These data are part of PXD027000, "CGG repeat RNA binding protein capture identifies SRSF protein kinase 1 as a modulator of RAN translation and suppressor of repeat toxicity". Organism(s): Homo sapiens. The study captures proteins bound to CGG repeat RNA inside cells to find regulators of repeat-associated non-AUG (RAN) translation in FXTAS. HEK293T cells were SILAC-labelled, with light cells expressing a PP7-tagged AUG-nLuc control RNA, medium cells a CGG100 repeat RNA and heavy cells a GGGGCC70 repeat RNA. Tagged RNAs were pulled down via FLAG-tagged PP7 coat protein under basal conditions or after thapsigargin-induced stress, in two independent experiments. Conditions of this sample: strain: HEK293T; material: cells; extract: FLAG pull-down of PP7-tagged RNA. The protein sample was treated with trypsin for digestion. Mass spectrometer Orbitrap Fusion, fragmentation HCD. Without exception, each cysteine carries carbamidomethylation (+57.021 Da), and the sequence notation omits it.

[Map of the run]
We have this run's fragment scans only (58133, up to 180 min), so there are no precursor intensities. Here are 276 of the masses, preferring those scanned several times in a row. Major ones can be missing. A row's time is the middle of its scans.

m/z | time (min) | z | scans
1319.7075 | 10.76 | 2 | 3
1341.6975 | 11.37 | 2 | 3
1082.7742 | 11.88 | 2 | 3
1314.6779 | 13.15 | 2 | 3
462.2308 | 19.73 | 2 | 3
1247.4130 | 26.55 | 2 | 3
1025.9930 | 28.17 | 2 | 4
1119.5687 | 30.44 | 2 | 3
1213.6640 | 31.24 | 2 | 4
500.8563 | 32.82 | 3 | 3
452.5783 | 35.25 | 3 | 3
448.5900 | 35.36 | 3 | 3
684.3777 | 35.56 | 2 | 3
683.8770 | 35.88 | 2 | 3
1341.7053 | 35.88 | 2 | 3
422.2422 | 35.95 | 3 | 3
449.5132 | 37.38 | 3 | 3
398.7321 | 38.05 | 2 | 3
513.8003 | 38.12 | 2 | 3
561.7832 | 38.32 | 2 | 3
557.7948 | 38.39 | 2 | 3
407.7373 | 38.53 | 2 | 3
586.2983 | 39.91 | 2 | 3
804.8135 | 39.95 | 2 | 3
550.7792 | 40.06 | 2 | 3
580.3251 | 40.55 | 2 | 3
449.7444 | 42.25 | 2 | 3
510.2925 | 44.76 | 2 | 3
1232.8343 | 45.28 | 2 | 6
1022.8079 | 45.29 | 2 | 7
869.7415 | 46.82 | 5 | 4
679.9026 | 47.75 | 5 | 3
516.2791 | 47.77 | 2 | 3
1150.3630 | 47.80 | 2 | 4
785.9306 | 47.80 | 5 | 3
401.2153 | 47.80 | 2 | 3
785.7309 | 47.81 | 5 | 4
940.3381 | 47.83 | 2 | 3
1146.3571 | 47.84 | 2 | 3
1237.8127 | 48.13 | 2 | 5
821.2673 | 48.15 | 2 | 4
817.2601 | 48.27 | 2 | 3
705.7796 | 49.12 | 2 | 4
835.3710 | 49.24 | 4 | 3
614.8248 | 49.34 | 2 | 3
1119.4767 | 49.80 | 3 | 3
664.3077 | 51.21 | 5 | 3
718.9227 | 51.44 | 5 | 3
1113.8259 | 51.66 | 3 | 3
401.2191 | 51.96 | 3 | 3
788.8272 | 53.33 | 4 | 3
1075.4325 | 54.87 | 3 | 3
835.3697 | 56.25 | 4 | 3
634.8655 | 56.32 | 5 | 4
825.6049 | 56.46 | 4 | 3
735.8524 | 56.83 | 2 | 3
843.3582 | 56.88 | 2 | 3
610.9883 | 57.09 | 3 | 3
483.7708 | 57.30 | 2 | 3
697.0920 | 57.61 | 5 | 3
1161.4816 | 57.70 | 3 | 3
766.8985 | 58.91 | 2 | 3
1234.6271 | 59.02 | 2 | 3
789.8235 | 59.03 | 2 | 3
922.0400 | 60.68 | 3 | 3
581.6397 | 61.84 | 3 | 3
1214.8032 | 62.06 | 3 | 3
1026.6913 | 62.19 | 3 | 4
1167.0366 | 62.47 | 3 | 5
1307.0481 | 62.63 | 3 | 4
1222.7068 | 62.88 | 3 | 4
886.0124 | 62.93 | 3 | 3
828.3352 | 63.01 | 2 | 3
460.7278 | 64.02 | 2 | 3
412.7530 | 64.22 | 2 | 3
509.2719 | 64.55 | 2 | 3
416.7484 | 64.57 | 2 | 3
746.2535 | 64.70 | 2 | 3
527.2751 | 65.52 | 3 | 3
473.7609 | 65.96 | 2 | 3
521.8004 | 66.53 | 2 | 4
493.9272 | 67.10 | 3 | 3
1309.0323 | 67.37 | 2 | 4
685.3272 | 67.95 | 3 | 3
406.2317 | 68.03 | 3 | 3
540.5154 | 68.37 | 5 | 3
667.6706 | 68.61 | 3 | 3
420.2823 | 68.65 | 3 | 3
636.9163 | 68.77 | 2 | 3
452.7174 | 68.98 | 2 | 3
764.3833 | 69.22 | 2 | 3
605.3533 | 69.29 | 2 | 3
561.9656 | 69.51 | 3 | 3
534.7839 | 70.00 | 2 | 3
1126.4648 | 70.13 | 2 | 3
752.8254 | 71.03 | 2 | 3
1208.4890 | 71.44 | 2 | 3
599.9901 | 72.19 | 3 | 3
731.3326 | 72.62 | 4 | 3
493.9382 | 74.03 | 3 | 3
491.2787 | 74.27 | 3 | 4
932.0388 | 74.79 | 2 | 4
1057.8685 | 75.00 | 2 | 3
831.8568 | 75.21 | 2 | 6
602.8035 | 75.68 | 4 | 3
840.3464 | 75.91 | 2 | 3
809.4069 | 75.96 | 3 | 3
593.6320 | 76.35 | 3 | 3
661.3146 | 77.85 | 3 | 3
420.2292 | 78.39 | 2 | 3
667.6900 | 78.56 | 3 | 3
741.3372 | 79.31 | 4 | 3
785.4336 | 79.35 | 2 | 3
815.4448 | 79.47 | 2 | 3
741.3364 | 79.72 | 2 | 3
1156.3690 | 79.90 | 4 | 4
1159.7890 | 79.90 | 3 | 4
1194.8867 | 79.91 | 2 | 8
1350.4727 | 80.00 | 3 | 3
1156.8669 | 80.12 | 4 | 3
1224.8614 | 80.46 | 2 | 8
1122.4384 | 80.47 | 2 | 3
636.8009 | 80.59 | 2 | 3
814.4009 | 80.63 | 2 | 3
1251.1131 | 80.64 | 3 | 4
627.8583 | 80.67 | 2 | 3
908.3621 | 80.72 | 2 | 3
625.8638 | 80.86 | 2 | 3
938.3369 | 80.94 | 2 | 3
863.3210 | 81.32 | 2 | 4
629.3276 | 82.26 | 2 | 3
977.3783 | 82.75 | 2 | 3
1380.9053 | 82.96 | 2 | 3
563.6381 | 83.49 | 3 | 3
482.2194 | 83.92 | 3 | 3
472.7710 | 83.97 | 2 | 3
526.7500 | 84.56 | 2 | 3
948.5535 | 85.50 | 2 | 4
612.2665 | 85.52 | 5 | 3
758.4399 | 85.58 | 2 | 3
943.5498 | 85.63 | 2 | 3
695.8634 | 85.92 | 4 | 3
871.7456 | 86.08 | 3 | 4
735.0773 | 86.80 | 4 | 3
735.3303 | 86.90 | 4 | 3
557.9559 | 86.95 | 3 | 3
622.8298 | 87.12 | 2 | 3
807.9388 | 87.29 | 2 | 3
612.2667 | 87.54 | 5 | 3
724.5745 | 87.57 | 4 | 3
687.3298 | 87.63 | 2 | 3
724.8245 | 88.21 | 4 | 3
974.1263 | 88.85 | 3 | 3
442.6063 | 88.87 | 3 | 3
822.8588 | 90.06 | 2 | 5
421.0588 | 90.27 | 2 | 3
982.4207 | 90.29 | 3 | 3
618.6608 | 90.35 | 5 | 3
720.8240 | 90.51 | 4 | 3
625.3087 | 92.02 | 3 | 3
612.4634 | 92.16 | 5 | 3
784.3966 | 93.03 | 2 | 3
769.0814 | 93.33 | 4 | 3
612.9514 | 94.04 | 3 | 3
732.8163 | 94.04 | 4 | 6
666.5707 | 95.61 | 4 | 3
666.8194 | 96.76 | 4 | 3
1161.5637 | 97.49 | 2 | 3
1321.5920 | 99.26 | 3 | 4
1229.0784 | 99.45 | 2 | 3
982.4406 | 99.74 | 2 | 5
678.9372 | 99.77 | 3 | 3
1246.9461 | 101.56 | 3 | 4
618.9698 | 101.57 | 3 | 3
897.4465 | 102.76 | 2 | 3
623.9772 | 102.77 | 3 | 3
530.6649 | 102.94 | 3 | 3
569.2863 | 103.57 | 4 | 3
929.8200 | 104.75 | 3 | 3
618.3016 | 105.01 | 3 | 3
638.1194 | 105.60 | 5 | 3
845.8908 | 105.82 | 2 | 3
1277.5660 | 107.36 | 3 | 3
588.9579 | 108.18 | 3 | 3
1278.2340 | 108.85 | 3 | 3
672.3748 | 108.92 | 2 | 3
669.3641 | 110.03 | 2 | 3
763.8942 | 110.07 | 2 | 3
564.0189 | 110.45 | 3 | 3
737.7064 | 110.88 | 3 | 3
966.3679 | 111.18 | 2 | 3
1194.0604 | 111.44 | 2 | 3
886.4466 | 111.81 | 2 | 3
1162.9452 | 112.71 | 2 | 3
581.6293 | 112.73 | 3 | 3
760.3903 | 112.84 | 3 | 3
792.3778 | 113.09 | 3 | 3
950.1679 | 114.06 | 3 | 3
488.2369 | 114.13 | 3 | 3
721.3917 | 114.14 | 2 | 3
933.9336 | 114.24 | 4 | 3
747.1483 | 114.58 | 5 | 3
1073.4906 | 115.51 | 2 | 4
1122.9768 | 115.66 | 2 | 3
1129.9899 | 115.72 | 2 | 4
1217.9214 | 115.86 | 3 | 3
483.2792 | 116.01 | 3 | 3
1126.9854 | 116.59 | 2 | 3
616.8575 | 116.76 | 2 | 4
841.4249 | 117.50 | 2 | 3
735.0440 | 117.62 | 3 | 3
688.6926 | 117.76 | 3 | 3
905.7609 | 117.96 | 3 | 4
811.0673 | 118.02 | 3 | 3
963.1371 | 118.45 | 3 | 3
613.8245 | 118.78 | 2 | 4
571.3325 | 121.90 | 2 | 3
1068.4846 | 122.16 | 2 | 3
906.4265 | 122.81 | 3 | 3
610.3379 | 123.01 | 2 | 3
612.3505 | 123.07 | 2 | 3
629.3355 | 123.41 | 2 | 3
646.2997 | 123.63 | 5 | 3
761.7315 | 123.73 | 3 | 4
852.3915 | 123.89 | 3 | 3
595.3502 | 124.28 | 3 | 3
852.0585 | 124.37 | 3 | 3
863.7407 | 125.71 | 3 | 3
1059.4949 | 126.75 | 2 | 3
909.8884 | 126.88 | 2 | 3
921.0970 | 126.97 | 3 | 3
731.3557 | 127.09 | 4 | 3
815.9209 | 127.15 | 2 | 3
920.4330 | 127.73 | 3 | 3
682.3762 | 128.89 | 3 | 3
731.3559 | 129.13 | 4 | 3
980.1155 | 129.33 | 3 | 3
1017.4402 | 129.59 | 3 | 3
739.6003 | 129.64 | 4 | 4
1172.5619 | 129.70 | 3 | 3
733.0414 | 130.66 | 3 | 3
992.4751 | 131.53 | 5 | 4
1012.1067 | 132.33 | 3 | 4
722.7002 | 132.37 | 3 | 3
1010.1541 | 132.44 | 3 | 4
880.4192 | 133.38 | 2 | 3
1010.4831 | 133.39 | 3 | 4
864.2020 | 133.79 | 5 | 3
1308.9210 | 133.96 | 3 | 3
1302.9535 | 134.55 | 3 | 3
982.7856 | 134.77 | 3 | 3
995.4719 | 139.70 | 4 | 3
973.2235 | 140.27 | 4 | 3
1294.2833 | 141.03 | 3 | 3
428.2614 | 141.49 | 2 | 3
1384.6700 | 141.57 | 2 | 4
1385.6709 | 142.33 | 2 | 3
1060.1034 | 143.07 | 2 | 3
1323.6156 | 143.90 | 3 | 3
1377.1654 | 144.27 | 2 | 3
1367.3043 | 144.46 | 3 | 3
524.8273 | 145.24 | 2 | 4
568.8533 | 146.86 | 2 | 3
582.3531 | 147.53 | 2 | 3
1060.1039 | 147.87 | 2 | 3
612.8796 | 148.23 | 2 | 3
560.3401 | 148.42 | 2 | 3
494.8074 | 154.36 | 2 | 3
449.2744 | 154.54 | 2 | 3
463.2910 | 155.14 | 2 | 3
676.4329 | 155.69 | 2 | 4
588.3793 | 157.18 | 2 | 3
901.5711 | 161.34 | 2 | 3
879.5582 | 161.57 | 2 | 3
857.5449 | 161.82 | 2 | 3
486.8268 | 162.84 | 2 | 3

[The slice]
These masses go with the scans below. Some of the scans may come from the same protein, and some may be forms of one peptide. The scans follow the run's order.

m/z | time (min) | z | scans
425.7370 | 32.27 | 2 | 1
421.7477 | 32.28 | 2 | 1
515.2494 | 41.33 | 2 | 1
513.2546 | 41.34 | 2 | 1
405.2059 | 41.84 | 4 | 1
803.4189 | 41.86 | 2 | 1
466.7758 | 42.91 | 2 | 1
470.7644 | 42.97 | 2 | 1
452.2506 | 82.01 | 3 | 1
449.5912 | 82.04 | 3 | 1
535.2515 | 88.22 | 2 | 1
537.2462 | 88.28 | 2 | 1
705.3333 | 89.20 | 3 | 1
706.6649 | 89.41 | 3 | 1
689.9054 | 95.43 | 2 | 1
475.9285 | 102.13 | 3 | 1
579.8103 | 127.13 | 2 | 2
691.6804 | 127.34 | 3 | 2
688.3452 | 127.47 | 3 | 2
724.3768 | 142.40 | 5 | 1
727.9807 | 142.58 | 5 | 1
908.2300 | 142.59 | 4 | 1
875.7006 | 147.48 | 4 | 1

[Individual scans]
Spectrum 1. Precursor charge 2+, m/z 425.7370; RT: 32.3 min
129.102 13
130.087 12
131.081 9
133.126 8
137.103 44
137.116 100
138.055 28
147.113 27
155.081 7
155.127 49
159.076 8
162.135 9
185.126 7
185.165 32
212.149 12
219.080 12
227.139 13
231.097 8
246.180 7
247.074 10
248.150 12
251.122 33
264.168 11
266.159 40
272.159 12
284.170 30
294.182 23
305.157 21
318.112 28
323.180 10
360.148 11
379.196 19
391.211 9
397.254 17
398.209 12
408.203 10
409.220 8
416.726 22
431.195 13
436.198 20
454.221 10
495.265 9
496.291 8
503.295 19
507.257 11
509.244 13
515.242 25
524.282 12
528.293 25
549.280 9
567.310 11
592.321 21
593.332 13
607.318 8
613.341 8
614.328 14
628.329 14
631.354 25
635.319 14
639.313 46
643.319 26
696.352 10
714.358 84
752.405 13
Candidate peptides:
1. K(+8)ADMLEK(+8) (0.99)
Fragment assignments: y1 +K(+8) = 155.127 | y2 +E = 284.170 | y3 +L = 397.254 | y4 +M = 528.293 | y5 +D = 643.319 | y6 +A = 714.358 | b3 +K(+8)AD = 323.180 | b4 +M = 454.221 | b5 +L = 567.310 | b6 +E = 696.352 | y1-H2O = 137.116 | y2-H2O = 266.159 | ADM internal = 318.112 | ADML internal = 431.195

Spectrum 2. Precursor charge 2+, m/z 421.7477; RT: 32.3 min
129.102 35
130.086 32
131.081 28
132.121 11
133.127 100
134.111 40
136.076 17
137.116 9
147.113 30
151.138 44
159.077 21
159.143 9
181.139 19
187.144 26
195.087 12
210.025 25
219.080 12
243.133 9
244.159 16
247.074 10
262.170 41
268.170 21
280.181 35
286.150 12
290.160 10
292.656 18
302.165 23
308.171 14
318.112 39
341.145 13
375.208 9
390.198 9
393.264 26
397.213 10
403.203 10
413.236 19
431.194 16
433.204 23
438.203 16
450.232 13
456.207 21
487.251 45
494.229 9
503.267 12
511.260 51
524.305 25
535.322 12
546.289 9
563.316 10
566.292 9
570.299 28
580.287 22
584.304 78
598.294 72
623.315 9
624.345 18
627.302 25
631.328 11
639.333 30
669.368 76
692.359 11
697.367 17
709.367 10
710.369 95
Candidate peptides:
1. K(+4)ADMLEK(+4) (0.99)
Fragment assignments: y1 +K(+4) = 151.138 | y2 +E = 280.181 | y3 +L = 393.264 | y4 +M = 524.305 | y5 +D = 639.333 | y6 +A = 710.369 | b4 = 450.232 | b5 +L = 563.316 | b6 +E = 692.359 | y1-H2O = 133.127 | y1-NH3 = 134.111 | y2-H2O = 262.170 | b3-NH3 = 302.165 | b4-NH3 = 433.204 | b5-NH3 = 546.289 | a5 = 535.322 | precursor-NH3++ = 413.236 | ADM internal = 318.112 | ADML internal = 431.194

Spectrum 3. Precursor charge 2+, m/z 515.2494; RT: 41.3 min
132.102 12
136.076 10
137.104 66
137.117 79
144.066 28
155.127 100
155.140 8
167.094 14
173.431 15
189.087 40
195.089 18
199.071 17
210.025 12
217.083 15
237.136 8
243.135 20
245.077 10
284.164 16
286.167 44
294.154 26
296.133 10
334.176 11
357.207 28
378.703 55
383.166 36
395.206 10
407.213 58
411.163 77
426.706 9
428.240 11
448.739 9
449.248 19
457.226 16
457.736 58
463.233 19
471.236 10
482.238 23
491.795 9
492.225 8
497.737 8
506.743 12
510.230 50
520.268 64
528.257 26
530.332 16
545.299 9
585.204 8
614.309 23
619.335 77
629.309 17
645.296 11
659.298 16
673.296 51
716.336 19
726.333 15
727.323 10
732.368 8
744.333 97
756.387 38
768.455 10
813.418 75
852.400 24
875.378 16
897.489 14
Candidate peptides:
1. DTGHVYAMK(+8) (0.99)
Fragment assignments: y1 +K(+8) = 155.127 | y2 +M = 286.167 | y3 +A = 357.207 | y4 +Y = 520.268 | y5 +V = 619.335 | y6 +H = 756.387 | y6++ = 378.703 | y7 +G = 813.418 | y7++ = 407.213 | y8++ +T = 457.736 | b2 +DT = 217.083 | b4 +GH = 411.163 | b5 +V = 510.230 | b6 +Y = 673.296 | b7 +A = 744.333 | b8 +M = 875.378 | y1-H2O = 137.117 | b2-H2O = 199.071 | b5-H2O = 492.225 | b7-H2O = 726.333 | a2 = 189.087 | a4 = 383.166 | a5 = 482.238 | a6 = 645.296 | a7 = 716.336 | precursor-NH3++ = 506.743 | GH-CO internal = 167.094 | GH internal = 195.089 | HV internal = 237.136 | GHV internal = 294.154 | VYA internal = 334.176 | TGHV internal = 395.206 | HVYA internal = 471.236 | imm Y = 136.076

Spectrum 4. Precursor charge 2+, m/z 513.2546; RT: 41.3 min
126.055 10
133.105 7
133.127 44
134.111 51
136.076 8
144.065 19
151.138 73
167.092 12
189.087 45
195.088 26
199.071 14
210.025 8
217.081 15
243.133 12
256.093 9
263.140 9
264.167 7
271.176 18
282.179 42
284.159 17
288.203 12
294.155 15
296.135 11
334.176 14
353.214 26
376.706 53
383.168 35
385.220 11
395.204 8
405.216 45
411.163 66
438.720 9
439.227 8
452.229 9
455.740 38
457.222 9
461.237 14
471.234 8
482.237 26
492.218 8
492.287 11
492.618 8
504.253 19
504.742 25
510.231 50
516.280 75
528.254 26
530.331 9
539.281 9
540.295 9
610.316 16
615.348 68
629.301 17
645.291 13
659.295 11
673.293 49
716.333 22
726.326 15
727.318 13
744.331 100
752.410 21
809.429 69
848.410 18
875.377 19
Relative to scan 3, this peptide measures about 3.99 Da lighter. Shared peaks include that scan's b2, b4, b5, b6, b7 and b8. Shifted by that mass: that scan's y1 to 151.138, y2 to 282.179, y3 to 353.214, y4 to 516.280, y5 to 615.348.
Candidate peptides:
1. DTGHVYAMK(+4) (0.99)
Fragment assignments: y1 +K(+4) = 151.138 | y2 +M = 282.179 | y3 +A = 353.214 | y4 +Y = 516.280 | y5 +V = 615.348 | y6 +H = 752.410 | y6++ = 376.706 | y7 +G = 809.429 | y7++ = 405.216 | y8++ +T = 455.740 | b2 +DT = 217.081 | b4 +GH = 411.163 | b5 +V = 510.231 | b6 +Y = 673.293 | b7 +A = 744.331 | b8 +M = 875.377 | y1-H2O = 133.127 | y1-NH3 = 134.111 | y2-H2O = 264.167 | b2-H2O = 199.071 | b3-H2O = 256.093 | b5-H2O = 492.218 | b7-H2O = 726.326 | a2 = 189.087 | a4 = 383.168 | a5 = 482.237 | a7 = 716.333 | precursor-H2O++ = 504.253 | precursor-NH3++ = 504.742 | GH-CO internal = 167.092 | GH internal = 195.088 | VY internal = 263.140 | GHV internal = 294.155 | TGH internal = 296.135 | VYA internal = 334.176 | TGHV internal = 395.204 | GHVY internal = 457.222 | HVYA internal = 471.234 | imm Y = 136.076

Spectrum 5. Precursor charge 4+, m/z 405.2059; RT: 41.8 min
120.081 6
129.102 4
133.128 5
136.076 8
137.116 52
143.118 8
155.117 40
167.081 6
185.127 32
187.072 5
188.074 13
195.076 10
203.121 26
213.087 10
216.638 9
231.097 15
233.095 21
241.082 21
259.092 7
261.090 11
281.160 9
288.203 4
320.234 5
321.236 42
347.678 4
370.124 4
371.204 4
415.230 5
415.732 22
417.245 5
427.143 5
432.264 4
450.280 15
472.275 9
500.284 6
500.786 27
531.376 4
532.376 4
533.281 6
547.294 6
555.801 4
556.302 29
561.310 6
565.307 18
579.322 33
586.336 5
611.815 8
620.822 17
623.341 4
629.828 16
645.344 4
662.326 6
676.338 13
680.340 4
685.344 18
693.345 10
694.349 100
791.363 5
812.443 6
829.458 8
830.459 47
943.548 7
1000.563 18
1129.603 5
Candidate peptides:
1. VMEEEGLK(+8)DEEK(+8)R(+10) (0.99)
Fragment assignments: y1 +R(+10) = 185.127 | y2 +K(+8) = 321.236 | y3 +E = 450.280 | y4 +E = 579.322 | y5 +D = 694.349 | y5++ = 347.678 | y6 +K(+8) = 830.459 | y6++ = 415.732 | y7 +L = 943.548 | y7++ = 472.275 | y8 +G = 1000.563 | y8++ = 500.786 | y9 +E = 1129.603 | y9++ = 565.307 | y10++ +E = 629.828 | y3-H2O++ = 216.638 | y4-H2O = 561.310 | y4-H2O++ = 281.160 | y5-H2O = 676.338 | y6-H2O = 812.443 | y9-H2O++ = 556.302 | y10-H2O++ = 620.822 | y11-H2O++ = 685.344 | a2 = 203.121 | EG internal = 187.072 | EE-CO internal = 231.097 | ME-CO internal = 233.095 | EE-H2O internal = 241.082 | EE internal = 259.092 | ME internal = 261.090

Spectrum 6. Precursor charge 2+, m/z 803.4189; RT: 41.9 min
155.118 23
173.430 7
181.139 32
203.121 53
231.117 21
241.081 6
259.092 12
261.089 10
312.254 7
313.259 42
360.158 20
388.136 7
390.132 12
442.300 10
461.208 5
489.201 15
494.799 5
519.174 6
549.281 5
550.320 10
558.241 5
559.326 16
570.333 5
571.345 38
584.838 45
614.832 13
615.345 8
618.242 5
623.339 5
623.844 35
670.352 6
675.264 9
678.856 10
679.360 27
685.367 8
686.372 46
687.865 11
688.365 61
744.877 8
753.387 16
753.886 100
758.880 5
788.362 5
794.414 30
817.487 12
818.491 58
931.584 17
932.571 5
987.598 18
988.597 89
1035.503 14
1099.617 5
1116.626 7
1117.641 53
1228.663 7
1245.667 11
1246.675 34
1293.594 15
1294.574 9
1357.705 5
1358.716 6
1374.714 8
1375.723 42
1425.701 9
Compared with scan 5, the neutral mass is about 11.97 Da lighter. Shifted by that mass, divided by the ion's charge: that scan's y6 to 818.491, y7 to 931.584, y8 to 988.597, y8++ to 494.799, y9 to 1117.641.
Candidate peptides:
1. VMEEEGLK(+4)DEEK(+4)R(+6) (0.99)
Fragment assignments: y1 +R(+6) = 181.139 | y2 +K(+4) = 313.259 | y3 +E = 442.300 | y4 +E = 571.345 | y5 +D = 686.372 | y6 +K(+4) = 818.491 | y7 +L = 931.584 | y8 +G = 988.597 | y8++ = 494.799 | y9 +E = 1117.641 | y9++ = 559.326 | y10 +E = 1246.675 | y10++ = 623.844 | y11 +E = 1375.723 | y11++ = 688.365 | y12++ +M = 753.886 | b2 +VM = 231.117 | b3 +E = 360.158 | b4 +E = 489.201 | b5 +E = 618.242 | b6 +G = 675.264 | b9 +LK(+4)D = 1035.503 | b11 +EE = 1293.594 | b12 +K(+4) = 1425.701 | y9-H2O = 1099.617 | y9-H2O++ = 550.320 | y10-H2O = 1228.663 | y10-H2O++ = 614.832 | y11-H2O = 1357.705 | y11-H2O++ = 679.360 | y12-H2O++ = 744.877 | a2 = 203.121 | a4 = 461.208 | precursor-H2O++ = 794.414 | EE-H2O internal = 241.081 | EE internal = 259.092 | ME internal = 261.089 | EEE internal = 388.136 | MEE internal = 390.132 | MEEE internal = 519.174 | y11-H2O M+1 = 1358.716

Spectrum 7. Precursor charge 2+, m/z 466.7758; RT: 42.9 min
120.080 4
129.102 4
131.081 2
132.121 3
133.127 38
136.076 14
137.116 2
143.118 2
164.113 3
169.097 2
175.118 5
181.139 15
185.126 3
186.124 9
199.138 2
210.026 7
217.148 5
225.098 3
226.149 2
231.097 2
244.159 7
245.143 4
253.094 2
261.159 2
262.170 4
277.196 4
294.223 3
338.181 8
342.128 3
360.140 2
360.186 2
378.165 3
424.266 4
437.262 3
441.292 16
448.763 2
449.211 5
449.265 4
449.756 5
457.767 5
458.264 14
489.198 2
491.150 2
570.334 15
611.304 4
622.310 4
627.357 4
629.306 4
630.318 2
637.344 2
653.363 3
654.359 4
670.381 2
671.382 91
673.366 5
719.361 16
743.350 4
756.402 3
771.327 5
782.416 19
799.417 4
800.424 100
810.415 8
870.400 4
Candidate peptides:
1. K(+4)ETEFLR(+6) (0.99)
Fragment assignments: y1 +R(+6) = 181.139 | y2 +L = 294.223 | y3 +F = 441.292 | y4 +E = 570.334 | y5 +T = 671.382 | y6 +E = 800.424 | b2 +K(+4)E = 262.170 | y1-NH3 = 164.113 | y2-NH3 = 277.196 | y3-NH3 = 424.266 | y5-NH3 = 654.359 | y6-H2O = 782.416 | b2-H2O = 244.159 | b2-NH3 = 245.143 | precursor-H2O++ = 457.767 | precursor-NH3++ = 458.264 | ET internal = 231.097 | FL internal = 261.159 | ETE-H2O internal = 342.128 | ETE internal = 360.140 | TEF internal = 378.165 | imm F = 120.080

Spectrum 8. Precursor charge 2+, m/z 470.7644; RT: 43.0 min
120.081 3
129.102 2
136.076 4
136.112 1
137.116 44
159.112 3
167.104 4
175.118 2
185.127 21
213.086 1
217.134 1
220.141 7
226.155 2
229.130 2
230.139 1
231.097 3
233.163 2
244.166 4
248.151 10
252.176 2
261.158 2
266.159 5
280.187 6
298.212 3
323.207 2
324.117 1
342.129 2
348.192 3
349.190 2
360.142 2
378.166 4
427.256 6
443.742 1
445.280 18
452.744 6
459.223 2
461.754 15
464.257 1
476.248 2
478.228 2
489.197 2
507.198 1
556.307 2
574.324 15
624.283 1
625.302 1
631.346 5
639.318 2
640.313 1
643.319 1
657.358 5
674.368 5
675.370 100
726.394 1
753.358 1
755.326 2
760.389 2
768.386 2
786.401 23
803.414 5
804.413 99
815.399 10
Candidate peptides:
1. K(+8)ETEFLR(+10) (0.99)
Fragment assignments: y1 +R(+10) = 185.127 | y2 +L = 298.212 | y3 +F = 445.280 | y4 +E = 574.324 | y5 +T = 675.370 | y6 +E = 804.413 | b2 +K(+8)E = 266.159 | b5 +TEF = 643.319 | y4-H2O = 556.307 | y5-H2O = 657.358 | y6-H2O = 786.401 | b2-H2O = 248.151 | b5-H2O = 625.302 | ET-H2O internal = 213.086 | ET internal = 231.097 | FL-CO internal = 233.163 | FL internal = 261.158 | ETE-H2O internal = 342.129 | ETE internal = 360.142 | TEF internal = 378.166 | imm F = 120.081

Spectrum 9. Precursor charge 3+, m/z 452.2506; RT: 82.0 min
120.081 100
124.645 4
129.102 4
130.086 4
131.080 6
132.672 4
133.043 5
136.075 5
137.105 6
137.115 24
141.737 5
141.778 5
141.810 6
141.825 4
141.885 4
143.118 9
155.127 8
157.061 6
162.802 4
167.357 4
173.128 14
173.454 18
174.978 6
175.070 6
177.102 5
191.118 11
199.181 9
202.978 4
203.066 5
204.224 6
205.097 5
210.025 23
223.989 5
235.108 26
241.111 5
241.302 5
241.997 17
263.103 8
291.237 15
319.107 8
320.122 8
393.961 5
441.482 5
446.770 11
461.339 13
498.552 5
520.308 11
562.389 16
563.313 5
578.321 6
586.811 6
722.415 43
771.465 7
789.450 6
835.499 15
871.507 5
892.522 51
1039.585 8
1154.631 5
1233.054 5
Candidate peptides:
1. LSDFGLCTGLK(+8)K(+8) (0.99)
Fragment assignments: y1 +K(+8) = 155.127 | y2 +K(+8) = 291.237 | y4 +GL = 461.339 | y5 +T = 562.389 | y6 +C = 722.415 | y7 +L = 835.499 | y8 +G = 892.522 | y8++ = 446.770 | y9 +F = 1039.585 | y9++ = 520.308 | y10 +D = 1154.631 | y1-H2O = 137.115 | a2 = 173.128 | SD-CO internal = 175.070 | FG-CO internal = 177.102 | SD internal = 203.066 | FG internal = 205.097 | DF-CO internal = 235.108 | DF internal = 263.103 | CTG internal = 319.107 | DFG internal = 320.122 | imm F = 120.081 | imm C(cam) = 133.043

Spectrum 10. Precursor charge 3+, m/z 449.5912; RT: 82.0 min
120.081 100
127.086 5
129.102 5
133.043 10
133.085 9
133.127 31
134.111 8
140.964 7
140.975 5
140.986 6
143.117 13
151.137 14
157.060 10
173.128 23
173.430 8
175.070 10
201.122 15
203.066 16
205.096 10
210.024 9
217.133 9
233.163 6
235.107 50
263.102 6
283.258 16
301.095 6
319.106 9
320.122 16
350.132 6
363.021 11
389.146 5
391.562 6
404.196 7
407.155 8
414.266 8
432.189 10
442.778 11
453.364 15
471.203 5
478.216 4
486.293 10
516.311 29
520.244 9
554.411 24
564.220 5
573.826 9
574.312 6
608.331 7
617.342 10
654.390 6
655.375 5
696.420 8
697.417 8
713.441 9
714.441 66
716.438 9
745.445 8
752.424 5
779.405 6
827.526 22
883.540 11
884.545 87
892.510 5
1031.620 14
Relative to scan 9, this peptide measures about 7.98 Da lighter. Moved by the same mass: scan 9's y2 to 283.258, y4 to 453.364, y5 to 554.411, y6 to 714.441, y7 to 827.526.
Candidate peptides:
1. LSDFGLCTGLK(+4)K(+4) (0.99)
Fragment assignments: y1 +K(+4) = 151.137 | y2 +K(+4) = 283.258 | y4 +GL = 453.364 | y5 +T = 554.411 | y6 +C = 714.441 | y7 +L = 827.526 | y7++ = 414.266 | y8 +G = 884.545 | y8++ = 442.778 | y9 +F = 1031.620 | y9++ = 516.311 | y10++ +D = 573.826 | y11++ +S = 617.342 | b2 +LS = 201.122 | b5 +DFG = 520.244 | y1-H2O = 133.127 | y1-NH3 = 134.111 | y6-NH3 = 697.417 | y11-H2O++ = 608.331 | a2 = 173.128 | SD-CO internal = 175.070 | SD internal = 203.066 | FG internal = 205.096 | DF-CO internal = 235.107 | DF internal = 263.102 | CTG-H2O internal = 301.095 | CTG internal = 319.106 | DFG internal = 320.122 | SDF internal = 350.132 | SDFG internal = 407.155 | GLCT internal = 432.189 | imm F = 120.081 | imm C(cam) = 133.043

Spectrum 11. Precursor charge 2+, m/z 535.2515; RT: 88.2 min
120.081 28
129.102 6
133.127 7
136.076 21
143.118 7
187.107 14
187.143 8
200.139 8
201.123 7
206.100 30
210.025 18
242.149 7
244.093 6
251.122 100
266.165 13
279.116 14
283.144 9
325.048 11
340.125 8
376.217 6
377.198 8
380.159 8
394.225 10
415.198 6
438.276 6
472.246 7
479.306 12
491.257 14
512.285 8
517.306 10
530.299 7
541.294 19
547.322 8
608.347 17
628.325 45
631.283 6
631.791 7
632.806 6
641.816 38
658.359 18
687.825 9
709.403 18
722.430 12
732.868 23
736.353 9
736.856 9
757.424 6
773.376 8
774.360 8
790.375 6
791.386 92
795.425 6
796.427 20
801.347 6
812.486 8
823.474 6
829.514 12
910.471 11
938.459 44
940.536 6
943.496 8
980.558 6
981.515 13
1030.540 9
Candidate peptides:
1. MFYSFQDK(+4) (0.99)
Fragment assignments: y2 +DK(+4) = 266.165 | y3 +Q = 394.225 | y4 +F = 541.294 | y5 +S = 628.325 | y6 +Y = 791.386 | y7 +F = 938.459 | b2 +MF = 279.116 | y1-H2O = 133.127 | y3-H2O = 376.217 | y3-NH3 = 377.198 | y6-H2O = 773.376 | y6-NH3 = 774.360 | a2 = 251.122 | QD internal = 244.093 | imm F = 120.081 | imm Y = 136.076

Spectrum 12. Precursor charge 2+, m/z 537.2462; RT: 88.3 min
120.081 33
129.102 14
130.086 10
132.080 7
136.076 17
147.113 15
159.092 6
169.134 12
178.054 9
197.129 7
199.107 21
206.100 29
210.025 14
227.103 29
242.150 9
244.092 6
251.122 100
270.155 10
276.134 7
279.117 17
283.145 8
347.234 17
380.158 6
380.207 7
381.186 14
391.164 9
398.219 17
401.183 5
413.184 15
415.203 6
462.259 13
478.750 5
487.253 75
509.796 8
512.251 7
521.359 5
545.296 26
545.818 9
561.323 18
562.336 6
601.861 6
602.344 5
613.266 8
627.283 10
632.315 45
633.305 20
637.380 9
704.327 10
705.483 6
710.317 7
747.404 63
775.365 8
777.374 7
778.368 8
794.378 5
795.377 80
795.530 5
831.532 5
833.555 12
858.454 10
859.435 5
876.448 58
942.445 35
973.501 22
Against scan 11, this peptide measures about 3.99 Da heavier. Recurring here: that scan's b2. Shifted by that mass: scan 11's y2 to 270.155, y5 to 632.315, y6 to 795.377, y7 to 942.445.
Candidate peptides:
1. MFYSFQDK(+8) (0.99)
Fragment assignments: y2 +DK(+8) = 270.155 | y5 +SFQ = 632.315 | y6 +Y = 795.377 | y7 +F = 942.445 | b2 +MF = 279.117 | y3-H2O = 380.207 | y3-NH3 = 381.186 | y6-H2O = 777.374 | a2 = 251.122 | FQD internal = 391.164 | imm F = 120.081 | imm Y = 136.076

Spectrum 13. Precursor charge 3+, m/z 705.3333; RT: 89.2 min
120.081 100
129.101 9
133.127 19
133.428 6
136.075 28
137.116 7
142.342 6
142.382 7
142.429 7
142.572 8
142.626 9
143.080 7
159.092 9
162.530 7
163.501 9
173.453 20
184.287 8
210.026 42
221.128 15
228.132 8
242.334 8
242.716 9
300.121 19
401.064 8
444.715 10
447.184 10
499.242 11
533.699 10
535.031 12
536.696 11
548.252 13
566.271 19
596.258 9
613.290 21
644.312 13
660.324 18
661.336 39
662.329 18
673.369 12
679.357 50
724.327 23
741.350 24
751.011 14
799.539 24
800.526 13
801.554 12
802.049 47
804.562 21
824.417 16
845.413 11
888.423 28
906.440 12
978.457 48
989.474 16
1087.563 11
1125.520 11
Candidate peptides:
1. NLNHSLPSDFTFQNM(ox)NSK(+4) (0.99)
Fragment assignments: y4 = 499.242 | y5 +N = 613.290 | y6 +Q = 741.350 | y7 +F = 888.423 | y7++ = 444.715 | y8 +T = 989.474 | b2 +NL = 228.132 | b5 +NHS = 566.271 | b6 +L = 679.357 | b9 +PSD = 978.457 | b10 +F = 1125.520 | y1-H2O = 133.127 | y5-NH3 = 596.258 | y6-NH3 = 724.327 | y7-CH4SO = 824.417 | b5-H2O = 548.252 | b6-H2O = 661.336 | b6-NH3 = 662.329 | b8-H2O = 845.413 | PSD internal = 300.121 | PSDF internal = 447.184 | imm F = 120.081

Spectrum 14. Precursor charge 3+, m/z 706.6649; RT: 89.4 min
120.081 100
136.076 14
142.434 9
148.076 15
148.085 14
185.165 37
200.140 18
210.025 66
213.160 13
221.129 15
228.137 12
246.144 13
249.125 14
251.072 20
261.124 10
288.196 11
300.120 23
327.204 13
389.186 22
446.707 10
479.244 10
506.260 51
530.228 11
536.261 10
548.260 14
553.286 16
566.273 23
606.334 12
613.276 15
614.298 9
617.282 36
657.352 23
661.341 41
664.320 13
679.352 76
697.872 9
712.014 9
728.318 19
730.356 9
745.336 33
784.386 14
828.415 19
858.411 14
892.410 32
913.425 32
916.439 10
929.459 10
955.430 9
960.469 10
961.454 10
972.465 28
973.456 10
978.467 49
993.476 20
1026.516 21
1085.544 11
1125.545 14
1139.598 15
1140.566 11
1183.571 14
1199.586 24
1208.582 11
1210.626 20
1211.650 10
Against scan 13, the neutral mass is about 3.99 Da heavier. The peaks in common include that scan's b2, b5, b6, b9 and b10. Moved by the same mass, divided by the ion's charge: that scan's y5 to 617.282, y6 to 745.336, y7 to 892.410, y7++ to 446.707.
Candidate peptides:
1. NLNHSLPSDFTFQNM(ox)NSK(+8) (0.99)
Fragment assignments: y5 = 617.282 | y6 +Q = 745.336 | y7 +F = 892.410 | y7++ = 446.707 | b2 +NL = 228.137 | b4 +NH = 479.244 | b5 +S = 566.273 | b6 +L = 679.352 | b9 +PSD = 978.467 | b10 +F = 1125.545 | y5-CH4SO = 553.286 | y6-NH3 = 728.318 | y7-CH4SO = 828.415 | y8-CH4SO = 929.459 | y17-H2O++ = 993.476 | b5-H2O = 548.260 | b6-H2O = 661.341 | b9-H2O = 960.469 | b9-NH3 = 961.454 | b11-H2O = 1208.582 | a2 = 200.140 | FT-CO internal = 221.129 | FT internal = 249.125 | PSD internal = 300.120 | imm F = 120.081

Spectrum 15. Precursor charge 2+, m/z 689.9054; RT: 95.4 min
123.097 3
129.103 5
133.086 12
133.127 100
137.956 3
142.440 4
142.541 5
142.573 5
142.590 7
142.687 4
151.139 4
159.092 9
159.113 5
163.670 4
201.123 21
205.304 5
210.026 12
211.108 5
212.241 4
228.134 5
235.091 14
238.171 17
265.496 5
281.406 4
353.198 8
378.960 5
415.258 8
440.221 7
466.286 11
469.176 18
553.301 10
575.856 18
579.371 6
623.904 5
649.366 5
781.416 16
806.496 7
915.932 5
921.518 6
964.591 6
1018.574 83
Candidate peptides:
1. DIK(+4)PDNLLLDSK(+4) (0.99)
Fragment assignments: y1 +K(+4) = 151.139 | y2 +S = 238.171 | y3 +D = 353.198 | y4 +L = 466.286 | y5 +L = 579.371 | y7 +NL = 806.496 | y8 +D = 921.518 | y9 +P = 1018.574 | y10++ +K(+4) = 575.856 | y1-H2O = 133.127 | b2-H2O = 211.108 | a2 = 201.123 | PDNLL internal = 553.301

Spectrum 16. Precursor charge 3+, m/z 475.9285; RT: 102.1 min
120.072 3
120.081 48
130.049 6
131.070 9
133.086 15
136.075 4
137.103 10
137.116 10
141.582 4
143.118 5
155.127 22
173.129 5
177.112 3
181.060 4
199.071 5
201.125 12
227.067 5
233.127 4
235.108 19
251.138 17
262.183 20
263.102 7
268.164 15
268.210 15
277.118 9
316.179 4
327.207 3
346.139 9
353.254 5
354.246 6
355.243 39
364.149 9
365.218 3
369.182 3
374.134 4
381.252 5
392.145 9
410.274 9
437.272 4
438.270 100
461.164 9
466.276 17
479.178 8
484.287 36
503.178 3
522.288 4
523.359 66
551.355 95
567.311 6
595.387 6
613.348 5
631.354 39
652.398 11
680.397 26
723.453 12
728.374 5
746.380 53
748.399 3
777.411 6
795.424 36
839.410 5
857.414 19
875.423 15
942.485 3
Candidate peptides:
1. TR(+10)LGLEDFESLK(+8) (0.99)
Fragment assignments: y1 +K(+8) = 155.127 | y2 +L = 268.210 | y3 +S = 355.243 | y4 +E = 484.287 | y5 +F = 631.354 | y5++ = 316.179 | y6 +D = 746.380 | y7 +E = 875.423 | b2 +TR(+10) = 268.164 | b3 +L = 381.252 | b4 +G = 438.270 | b5 +L = 551.355 | b6 +E = 680.397 | b7 +D = 795.424 | b8 +F = 942.485 | y1-H2O = 137.116 | y4-H2O = 466.276 | y5-H2O = 613.348 | y6-H2O = 728.374 | y7-H2O = 857.414 | b2-NH3 = 251.138 | b7-H2O = 777.411 | a3 = 353.254 | a4 = 410.274 | a5 = 523.359 | a6 = 652.398 | SL-CO internal = 173.129 | SL internal = 201.125 | DF-CO internal = 235.108 | DF internal = 263.102 | FE internal = 277.118 | FES-H2O internal = 346.139 | FES internal = 364.149 | EDF-H2O internal = 374.134 | EDF internal = 392.145 | DFES internal = 479.178 | imm F = 120.081

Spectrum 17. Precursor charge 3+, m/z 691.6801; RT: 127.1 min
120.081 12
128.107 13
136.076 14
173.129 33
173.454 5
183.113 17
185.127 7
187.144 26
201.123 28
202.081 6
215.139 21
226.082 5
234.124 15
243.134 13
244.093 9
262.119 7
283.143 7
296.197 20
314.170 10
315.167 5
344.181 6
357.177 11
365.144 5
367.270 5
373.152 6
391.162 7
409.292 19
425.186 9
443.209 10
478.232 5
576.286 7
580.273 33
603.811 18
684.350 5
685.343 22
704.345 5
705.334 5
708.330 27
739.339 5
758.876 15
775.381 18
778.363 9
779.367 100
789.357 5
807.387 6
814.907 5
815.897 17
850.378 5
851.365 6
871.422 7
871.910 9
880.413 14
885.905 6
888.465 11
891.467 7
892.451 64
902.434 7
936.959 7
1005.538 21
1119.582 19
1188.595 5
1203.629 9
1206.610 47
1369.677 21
Candidate peptides:
1. VTLENFYSNLIAQHEER(+10) (0.99)
Fragment assignments: y1 +R(+10) = 185.127 | y2 +E = 314.170 | y3 +E = 443.209 | y4 +H = 580.273 | y5 +Q = 708.330 | y6 +A = 779.367 | y7 +I = 892.451 | y8 +L = 1005.538 | y9 +N = 1119.582 | y10 +S = 1206.610 | y10++ = 603.811 | y11 +Y = 1369.677 | y11++ = 685.343 | y12++ +F = 758.876 | y13++ +N = 815.897 | y14++ +E = 880.413 | y15++ +L = 936.959 | b2 +VT = 201.123 | y10-H2O = 1188.595 | b2-H2O = 183.113 | b3-H2O = 296.197 | a2 = 173.129 | TL-CO internal = 187.144 | SN internal = 202.081 | TL internal = 215.139 | EN-H2O internal = 226.082 | NF-CO internal = 234.124 | LE internal = 243.134 | EN internal = 244.093 | NF internal = 262.119 | SNL internal = 315.167 | TLE internal = 344.181 | LEN internal = 357.177 | YSN internal = 365.144 | ENF-H2O internal = 373.152 | ENF internal = 391.162 | NFY internal = 425.186 | YSNL internal = 478.232 | imm F = 120.081 | imm Y = 136.076

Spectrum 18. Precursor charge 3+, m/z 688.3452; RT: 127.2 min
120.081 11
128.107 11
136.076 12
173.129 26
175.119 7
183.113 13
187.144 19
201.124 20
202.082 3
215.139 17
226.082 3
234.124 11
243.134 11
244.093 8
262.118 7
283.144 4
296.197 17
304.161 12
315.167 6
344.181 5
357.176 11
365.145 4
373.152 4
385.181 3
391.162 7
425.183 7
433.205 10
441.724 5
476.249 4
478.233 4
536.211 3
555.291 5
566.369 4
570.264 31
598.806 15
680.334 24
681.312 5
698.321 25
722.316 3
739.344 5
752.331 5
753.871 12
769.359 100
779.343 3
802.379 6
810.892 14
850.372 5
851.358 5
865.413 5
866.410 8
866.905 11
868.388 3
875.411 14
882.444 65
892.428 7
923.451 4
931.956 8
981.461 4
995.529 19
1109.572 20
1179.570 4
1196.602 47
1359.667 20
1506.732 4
Compared with scan 17, this peptide measures about 10.00 Da lighter. Shared peaks include that scan's b2. Moved by the same mass: scan 17's y1 to 175.119, y2 to 304.161, y3 to 433.205, y4 to 570.264, y5 to 698.321.
Candidate peptides:
1. VTLENFYSNLIAQHEER (0.99)
Fragment assignments: y1 +R = 175.119 | y2 +E = 304.161 | y3 +E = 433.205 | y4 +H = 570.264 | y5 +Q = 698.321 | y6 +A = 769.359 | y6++ = 385.181 | y7 +I = 882.444 | y7++ = 441.724 | y8 +L = 995.529 | y9 +N = 1109.572 | y9++ = 555.291 | y10 +S = 1196.602 | y10++ = 598.806 | y11 +Y = 1359.667 | y11++ = 680.334 | y12 +F = 1506.732 | y12++ = 753.871 | y13++ +N = 810.892 | y14++ +E = 875.411 | y15++ +L = 931.956 | b2 +VT = 201.124 | y6-NH3 = 752.331 | y7-NH3 = 865.413 | y10-NH3 = 1179.570 | y13-NH3++ = 802.379 | y14-H2O++ = 866.410 | y14-NH3++ = 866.905 | y15-NH3++ = 923.451 | b2-H2O = 183.113 | b3-H2O = 296.197 | a2 = 173.129 | TL-CO internal = 187.144 | SN internal = 202.082 | TL internal = 215.139 | EN-H2O internal = 226.082 | NF-CO internal = 234.124 | LE internal = 243.134 | EN internal = 244.093 | NF internal = 262.118 | SNL internal = 315.167 | TLE internal = 344.181 | LEN internal = 357.176 | YSN internal = 365.145 | ENF-H2O internal = 373.152 | ENF internal = 391.162 | NFY internal = 425.183 | YSNL internal = 478.233 | imm F = 120.081 | imm Y = 136.076

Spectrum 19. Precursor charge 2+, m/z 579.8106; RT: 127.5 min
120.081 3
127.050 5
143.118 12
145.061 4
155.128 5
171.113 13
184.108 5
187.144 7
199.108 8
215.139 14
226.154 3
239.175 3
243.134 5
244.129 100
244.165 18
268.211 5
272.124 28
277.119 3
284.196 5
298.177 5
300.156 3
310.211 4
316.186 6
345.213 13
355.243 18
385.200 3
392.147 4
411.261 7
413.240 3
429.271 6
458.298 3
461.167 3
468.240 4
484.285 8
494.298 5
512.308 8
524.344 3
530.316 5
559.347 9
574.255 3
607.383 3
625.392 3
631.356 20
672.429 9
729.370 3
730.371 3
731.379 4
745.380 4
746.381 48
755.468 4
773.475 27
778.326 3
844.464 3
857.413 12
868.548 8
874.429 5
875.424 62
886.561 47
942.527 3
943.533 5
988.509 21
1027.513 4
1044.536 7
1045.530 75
Relative to scan 16, this peptide measures about 267.16 Da lighter. Shared peaks include that scan's y1, y2, y3, y4, y5, y6 and y7. Moved by the same mass: scan 16's b4 to 171.113 (b2 here), b5 to 284.196 (b3 here), b6 to 413.240 (b4 here).
Candidate peptides:
1. LGLEDFESLK(+8) (0.99)
Fragment assignments: y1 +K(+8) = 155.128 | y2 +L = 268.211 | y3 +S = 355.243 | y4 +E = 484.285 | y5 +F = 631.356 | y6 +D = 746.381 | y7 +E = 875.424 | y8 +L = 988.509 | y9 +G = 1045.530 | b2 +LG = 171.113 | b3 +L = 284.196 | b4 +E = 413.240 | y7-H2O = 857.413 | y9-H2O = 1027.513 | a2 = 143.118 | LE-CO internal = 215.139 | LE internal = 243.134 | FE internal = 277.119 | GLE internal = 300.156 | EDF internal = 392.147 | imm F = 120.081

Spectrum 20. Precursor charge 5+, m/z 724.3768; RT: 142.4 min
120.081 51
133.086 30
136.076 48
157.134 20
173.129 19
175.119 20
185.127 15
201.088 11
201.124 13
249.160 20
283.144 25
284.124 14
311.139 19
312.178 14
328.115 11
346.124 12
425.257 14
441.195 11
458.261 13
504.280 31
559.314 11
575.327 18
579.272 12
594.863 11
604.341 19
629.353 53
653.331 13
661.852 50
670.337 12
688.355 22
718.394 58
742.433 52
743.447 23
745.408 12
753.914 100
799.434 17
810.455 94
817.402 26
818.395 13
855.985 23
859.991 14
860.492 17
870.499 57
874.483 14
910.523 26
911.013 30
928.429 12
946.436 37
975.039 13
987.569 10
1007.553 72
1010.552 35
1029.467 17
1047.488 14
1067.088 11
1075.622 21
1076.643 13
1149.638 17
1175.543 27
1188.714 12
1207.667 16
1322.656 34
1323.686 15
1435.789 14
Candidate peptides:
1. KDTLTEEETQFYIAETVLAIDSIHQLGFIHR (0.99)
Fragment assignments: y1 +R = 175.119 | y2 +H = 312.178 | y3 +I = 425.257 | y5 +GF = 629.353 | y6 +L = 742.433 | y7 +Q = 870.499 | y8 +H = 1007.553 | y8++ = 504.280 | y10 +SI = 1207.667 | y10++ = 604.341 | y11++ +D = 661.852 | y12 +I = 1435.789 | y12++ = 718.394 | y13++ +A = 753.914 | y14++ +L = 810.455 | y15++ +V = 859.991 | y16++ +T = 910.523 | y17++ +E = 975.039 | y18++ +A = 1010.552 | y19++ +I = 1067.088 | b4 = 458.261 | b5 +T = 559.314 | b6 +E = 688.355 | b7 +E = 817.402 | b8 +E = 946.436 | b9 +T = 1047.488 | b10 +Q = 1175.543 | y11-NH3++ = 653.331 | y13-NH3++ = 745.408 | b6-H2O = 670.337 | b8-H2O = 928.429 | b9-H2O = 1029.467 | b10-H2O++ = 579.272 | IA-CO internal = 157.134 | TV-CO internal = 173.129 | IA internal = 185.127 | AE internal = 201.088 | TV internal = 201.124 | FY-CO internal = 283.144 | FY internal = 311.139 | imm F = 120.081 | imm Y = 136.076 | y15++ M+1 = 860.492

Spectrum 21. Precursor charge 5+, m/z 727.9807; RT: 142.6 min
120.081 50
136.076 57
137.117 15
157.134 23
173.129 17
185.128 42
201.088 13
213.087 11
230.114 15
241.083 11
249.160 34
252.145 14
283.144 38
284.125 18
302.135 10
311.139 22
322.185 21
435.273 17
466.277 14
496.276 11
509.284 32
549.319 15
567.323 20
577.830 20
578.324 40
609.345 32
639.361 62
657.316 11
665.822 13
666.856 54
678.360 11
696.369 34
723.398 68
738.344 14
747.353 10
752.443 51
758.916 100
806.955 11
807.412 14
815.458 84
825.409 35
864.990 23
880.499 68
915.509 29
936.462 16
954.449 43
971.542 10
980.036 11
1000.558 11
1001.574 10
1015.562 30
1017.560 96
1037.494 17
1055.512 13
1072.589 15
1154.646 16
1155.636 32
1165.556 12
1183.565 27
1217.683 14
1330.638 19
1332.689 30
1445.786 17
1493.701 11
Candidate peptides:
1. K(+8)DTLTEEETQFYIAETVLAIDSIHQLGFIHR(+10) (0.99)
Fragment assignments: y1 +R(+10) = 185.128 | y2 +H = 322.185 | y3 +I = 435.273 | y5 +GF = 639.361 | y6 +L = 752.443 | y7 +Q = 880.499 | y8 +H = 1017.560 | y8++ = 509.284 | y10 +SI = 1217.683 | y10++ = 609.345 | y11 +D = 1332.689 | y11++ = 666.856 | y12 +I = 1445.786 | y12++ = 723.398 | y13++ +A = 758.916 | y14++ +L = 815.458 | y15++ +V = 864.990 | y16++ +T = 915.509 | y17++ +E = 980.036 | y18++ +A = 1015.562 | b2 +K(+8)D = 252.145 | b4 +TL = 466.277 | b5 +T = 567.323 | b6 +E = 696.369 | b7 +E = 825.409 | b8 +E = 954.449 | b9 +T = 1055.512 | b10 +Q = 1183.565 | b11 +F = 1330.638 | b11++ = 665.822 | b12 +Y = 1493.701 | b12++ = 747.353 | y14-NH3++ = 806.955 | y17-NH3++ = 971.542 | b5-H2O = 549.319 | b6-H2O = 678.360 | b7-H2O = 807.412 | b9-H2O = 1037.494 | b10-H2O = 1165.556 | b11-NH3++ = 657.316 | b12-H2O++ = 738.344 | AE internal = 201.088 | TQ internal = 230.114 | FY-CO internal = 283.144 | AET-H2O internal = 284.125 | AET internal = 302.135 | FY internal = 311.139 | imm F = 120.081 | imm Y = 136.076

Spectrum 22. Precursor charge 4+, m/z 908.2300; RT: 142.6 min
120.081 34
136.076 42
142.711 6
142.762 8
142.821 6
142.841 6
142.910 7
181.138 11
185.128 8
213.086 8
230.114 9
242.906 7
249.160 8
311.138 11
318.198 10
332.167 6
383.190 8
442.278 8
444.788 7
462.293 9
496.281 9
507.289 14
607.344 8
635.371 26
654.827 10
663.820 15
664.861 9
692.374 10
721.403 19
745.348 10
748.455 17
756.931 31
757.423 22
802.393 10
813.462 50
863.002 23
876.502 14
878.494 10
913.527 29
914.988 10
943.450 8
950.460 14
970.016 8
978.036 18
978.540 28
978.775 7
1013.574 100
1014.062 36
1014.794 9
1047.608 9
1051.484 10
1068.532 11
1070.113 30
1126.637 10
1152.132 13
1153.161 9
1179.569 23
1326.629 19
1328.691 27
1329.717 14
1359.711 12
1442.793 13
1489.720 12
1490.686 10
Candidate peptides:
1. K(+6)DTLTEEETQFYIAETVLAIDSIHQLGFIHR(+6) (0.99)
Fragment assignments: y1 +R(+6) = 181.138 | y2 +H = 318.198 | y5 +GFI = 635.371 | y6 +L = 748.455 | y7 +Q = 876.502 | y8 +H = 1013.574 | y8++ = 507.289 | y9 +I = 1126.637 | y10++ +S = 607.344 | y11 +D = 1328.691 | y11++ = 664.861 | y12++ +I = 721.403 | y13++ +A = 756.931 | y14++ +L = 813.462 | y15++ +V = 863.002 | y16++ +T = 913.527 | y17++ +E = 978.036 | y19++ +IA = 1070.113 | IA internal = 185.128 | TQ internal = 230.114 | FY internal = 311.138 | imm F = 120.081 | imm Y = 136.076 | y17++ M+1 = 978.540

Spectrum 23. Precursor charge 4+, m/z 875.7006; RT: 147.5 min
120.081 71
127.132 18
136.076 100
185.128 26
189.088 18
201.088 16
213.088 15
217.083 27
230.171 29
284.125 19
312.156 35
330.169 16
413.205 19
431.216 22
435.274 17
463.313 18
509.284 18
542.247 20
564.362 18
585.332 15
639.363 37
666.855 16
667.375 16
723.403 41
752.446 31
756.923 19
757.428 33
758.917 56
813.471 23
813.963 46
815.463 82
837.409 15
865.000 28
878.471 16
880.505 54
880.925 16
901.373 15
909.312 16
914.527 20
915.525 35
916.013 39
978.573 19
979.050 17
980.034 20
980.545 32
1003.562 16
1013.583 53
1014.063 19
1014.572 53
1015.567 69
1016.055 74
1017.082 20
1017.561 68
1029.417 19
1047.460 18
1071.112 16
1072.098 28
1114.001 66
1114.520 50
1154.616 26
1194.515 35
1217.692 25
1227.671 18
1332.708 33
Compared with scan 21, this peptide measures about 136.09 Da lighter. The peaks in common include scan 21's y11++, y12++, y13++, y14++, y15++, y16++, y17++ and y18++. Moved by the same mass: that scan's b10 to 1047.460 (b9 here).
Candidate peptides:
1. DTLTEEETQFYIAETVLAIDSIHQLGFIHR(+10) (0.90)
Fragment assignments: y1 +R(+10) = 185.128 | y3 +IH = 435.274 | y5 +GF = 639.363 | y6 +L = 752.446 | y7 +Q = 880.505 | y8 +H = 1017.561 | y8++ = 509.284 | y10 +SI = 1217.692 | y11 +D = 1332.708 | y11++ = 666.855 | y12++ +I = 723.403 | y13++ +A = 758.917 | y14++ +L = 815.463 | y15++ +V = 865.000 | y16++ +T = 915.525 | y17++ +E = 980.034 | y18++ +A = 1015.567 | y19++ +I = 1072.098 | b2 +DT = 217.083 | b3 +L = 330.169 | b4 +T = 431.216 | b9 = 1047.460 | b10 +F = 1194.515 | b3-H2O = 312.156 | b4-H2O = 413.205 | b5-H2O = 542.247 | b8-H2O = 901.373 | b9-H2O = 1029.417 | a2 = 189.088 | AE internal = 201.088 | imm F = 120.081 | imm Y = 136.076

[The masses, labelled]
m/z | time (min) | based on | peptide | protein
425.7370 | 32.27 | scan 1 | K(+8)ADMLEK(+8) | STK38
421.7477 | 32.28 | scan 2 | K(+4)ADMLEK(+4) | STK38
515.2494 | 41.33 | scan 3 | DTGHVYAMK(+8) | STK38
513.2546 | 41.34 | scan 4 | DTGHVYAMK(+4) | STK38
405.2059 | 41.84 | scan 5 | VMEEEGLK(+8)DEEK(+8)R(+10) | STK38
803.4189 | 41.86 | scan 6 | VMEEEGLK(+4)DEEK(+4)R(+6) | STK38
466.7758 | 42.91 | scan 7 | K(+4)ETEFLR(+6) | STK38 (or a close relative)
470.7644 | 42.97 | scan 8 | K(+8)ETEFLR(+10) | STK38 (or a close relative)
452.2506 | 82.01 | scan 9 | LSDFGLCTGLK(+8)K(+8) | STK38 (or a close relative)
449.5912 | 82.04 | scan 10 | LSDFGLCTGLK(+4)K(+4) | STK38 (or a close relative)
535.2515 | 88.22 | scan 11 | MFYSFQDK(+4) | STK38 (or a close relative)
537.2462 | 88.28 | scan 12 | MFYSFQDK(+8) | STK38 (or a close relative)
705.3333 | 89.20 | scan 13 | NLNHSLPSDFTFQNM(ox)NSK(+4) | STK38
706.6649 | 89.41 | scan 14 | NLNHSLPSDFTFQNM(ox)NSK(+8) | STK38
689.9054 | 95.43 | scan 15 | DIK(+4)PDNLLLDSK(+4) | STK38
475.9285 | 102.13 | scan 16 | TR(+10)LGLEDFESLK(+8) | STK38
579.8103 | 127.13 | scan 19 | LGLEDFESLK(+8) | STK38
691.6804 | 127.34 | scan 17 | VTLENFYSNLIAQHEER(+10) | STK38
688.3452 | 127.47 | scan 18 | VTLENFYSNLIAQHEER | STK38
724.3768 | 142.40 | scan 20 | KDTLTEEETQFYIAETVLAIDSIHQLGFIHR | STK38
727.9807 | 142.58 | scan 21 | K(+8)DTLTEEETQFYIAETVLAIDSIHQLGFIHR(+10) | STK38
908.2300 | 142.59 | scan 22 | K(+6)DTLTEEETQFYIAETVLAIDSIHQLGFIHR(+6) | STK38
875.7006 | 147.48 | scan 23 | DTLTEEETQFYIAETVLAIDSIHQLGFIHR(+10) | STK38

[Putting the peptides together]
- Scans 1, 2, 3, 4, 5, 6, 7, 8, 9, 10, 11, 12, 13, 14, 15, 16, 17, 18, 19, 20, 21, 22 and 23: 13 peptides of Serine/threonine-protein kinase 38 (STK38, Q15208). These scans cover residues 25-41, 51-63, 72-78, 82-93, 110-118, 122-128, 152-159, 181-223, 228-239 and 248-265 of its 465 residues. 3 of the peptides could also come from a close relative.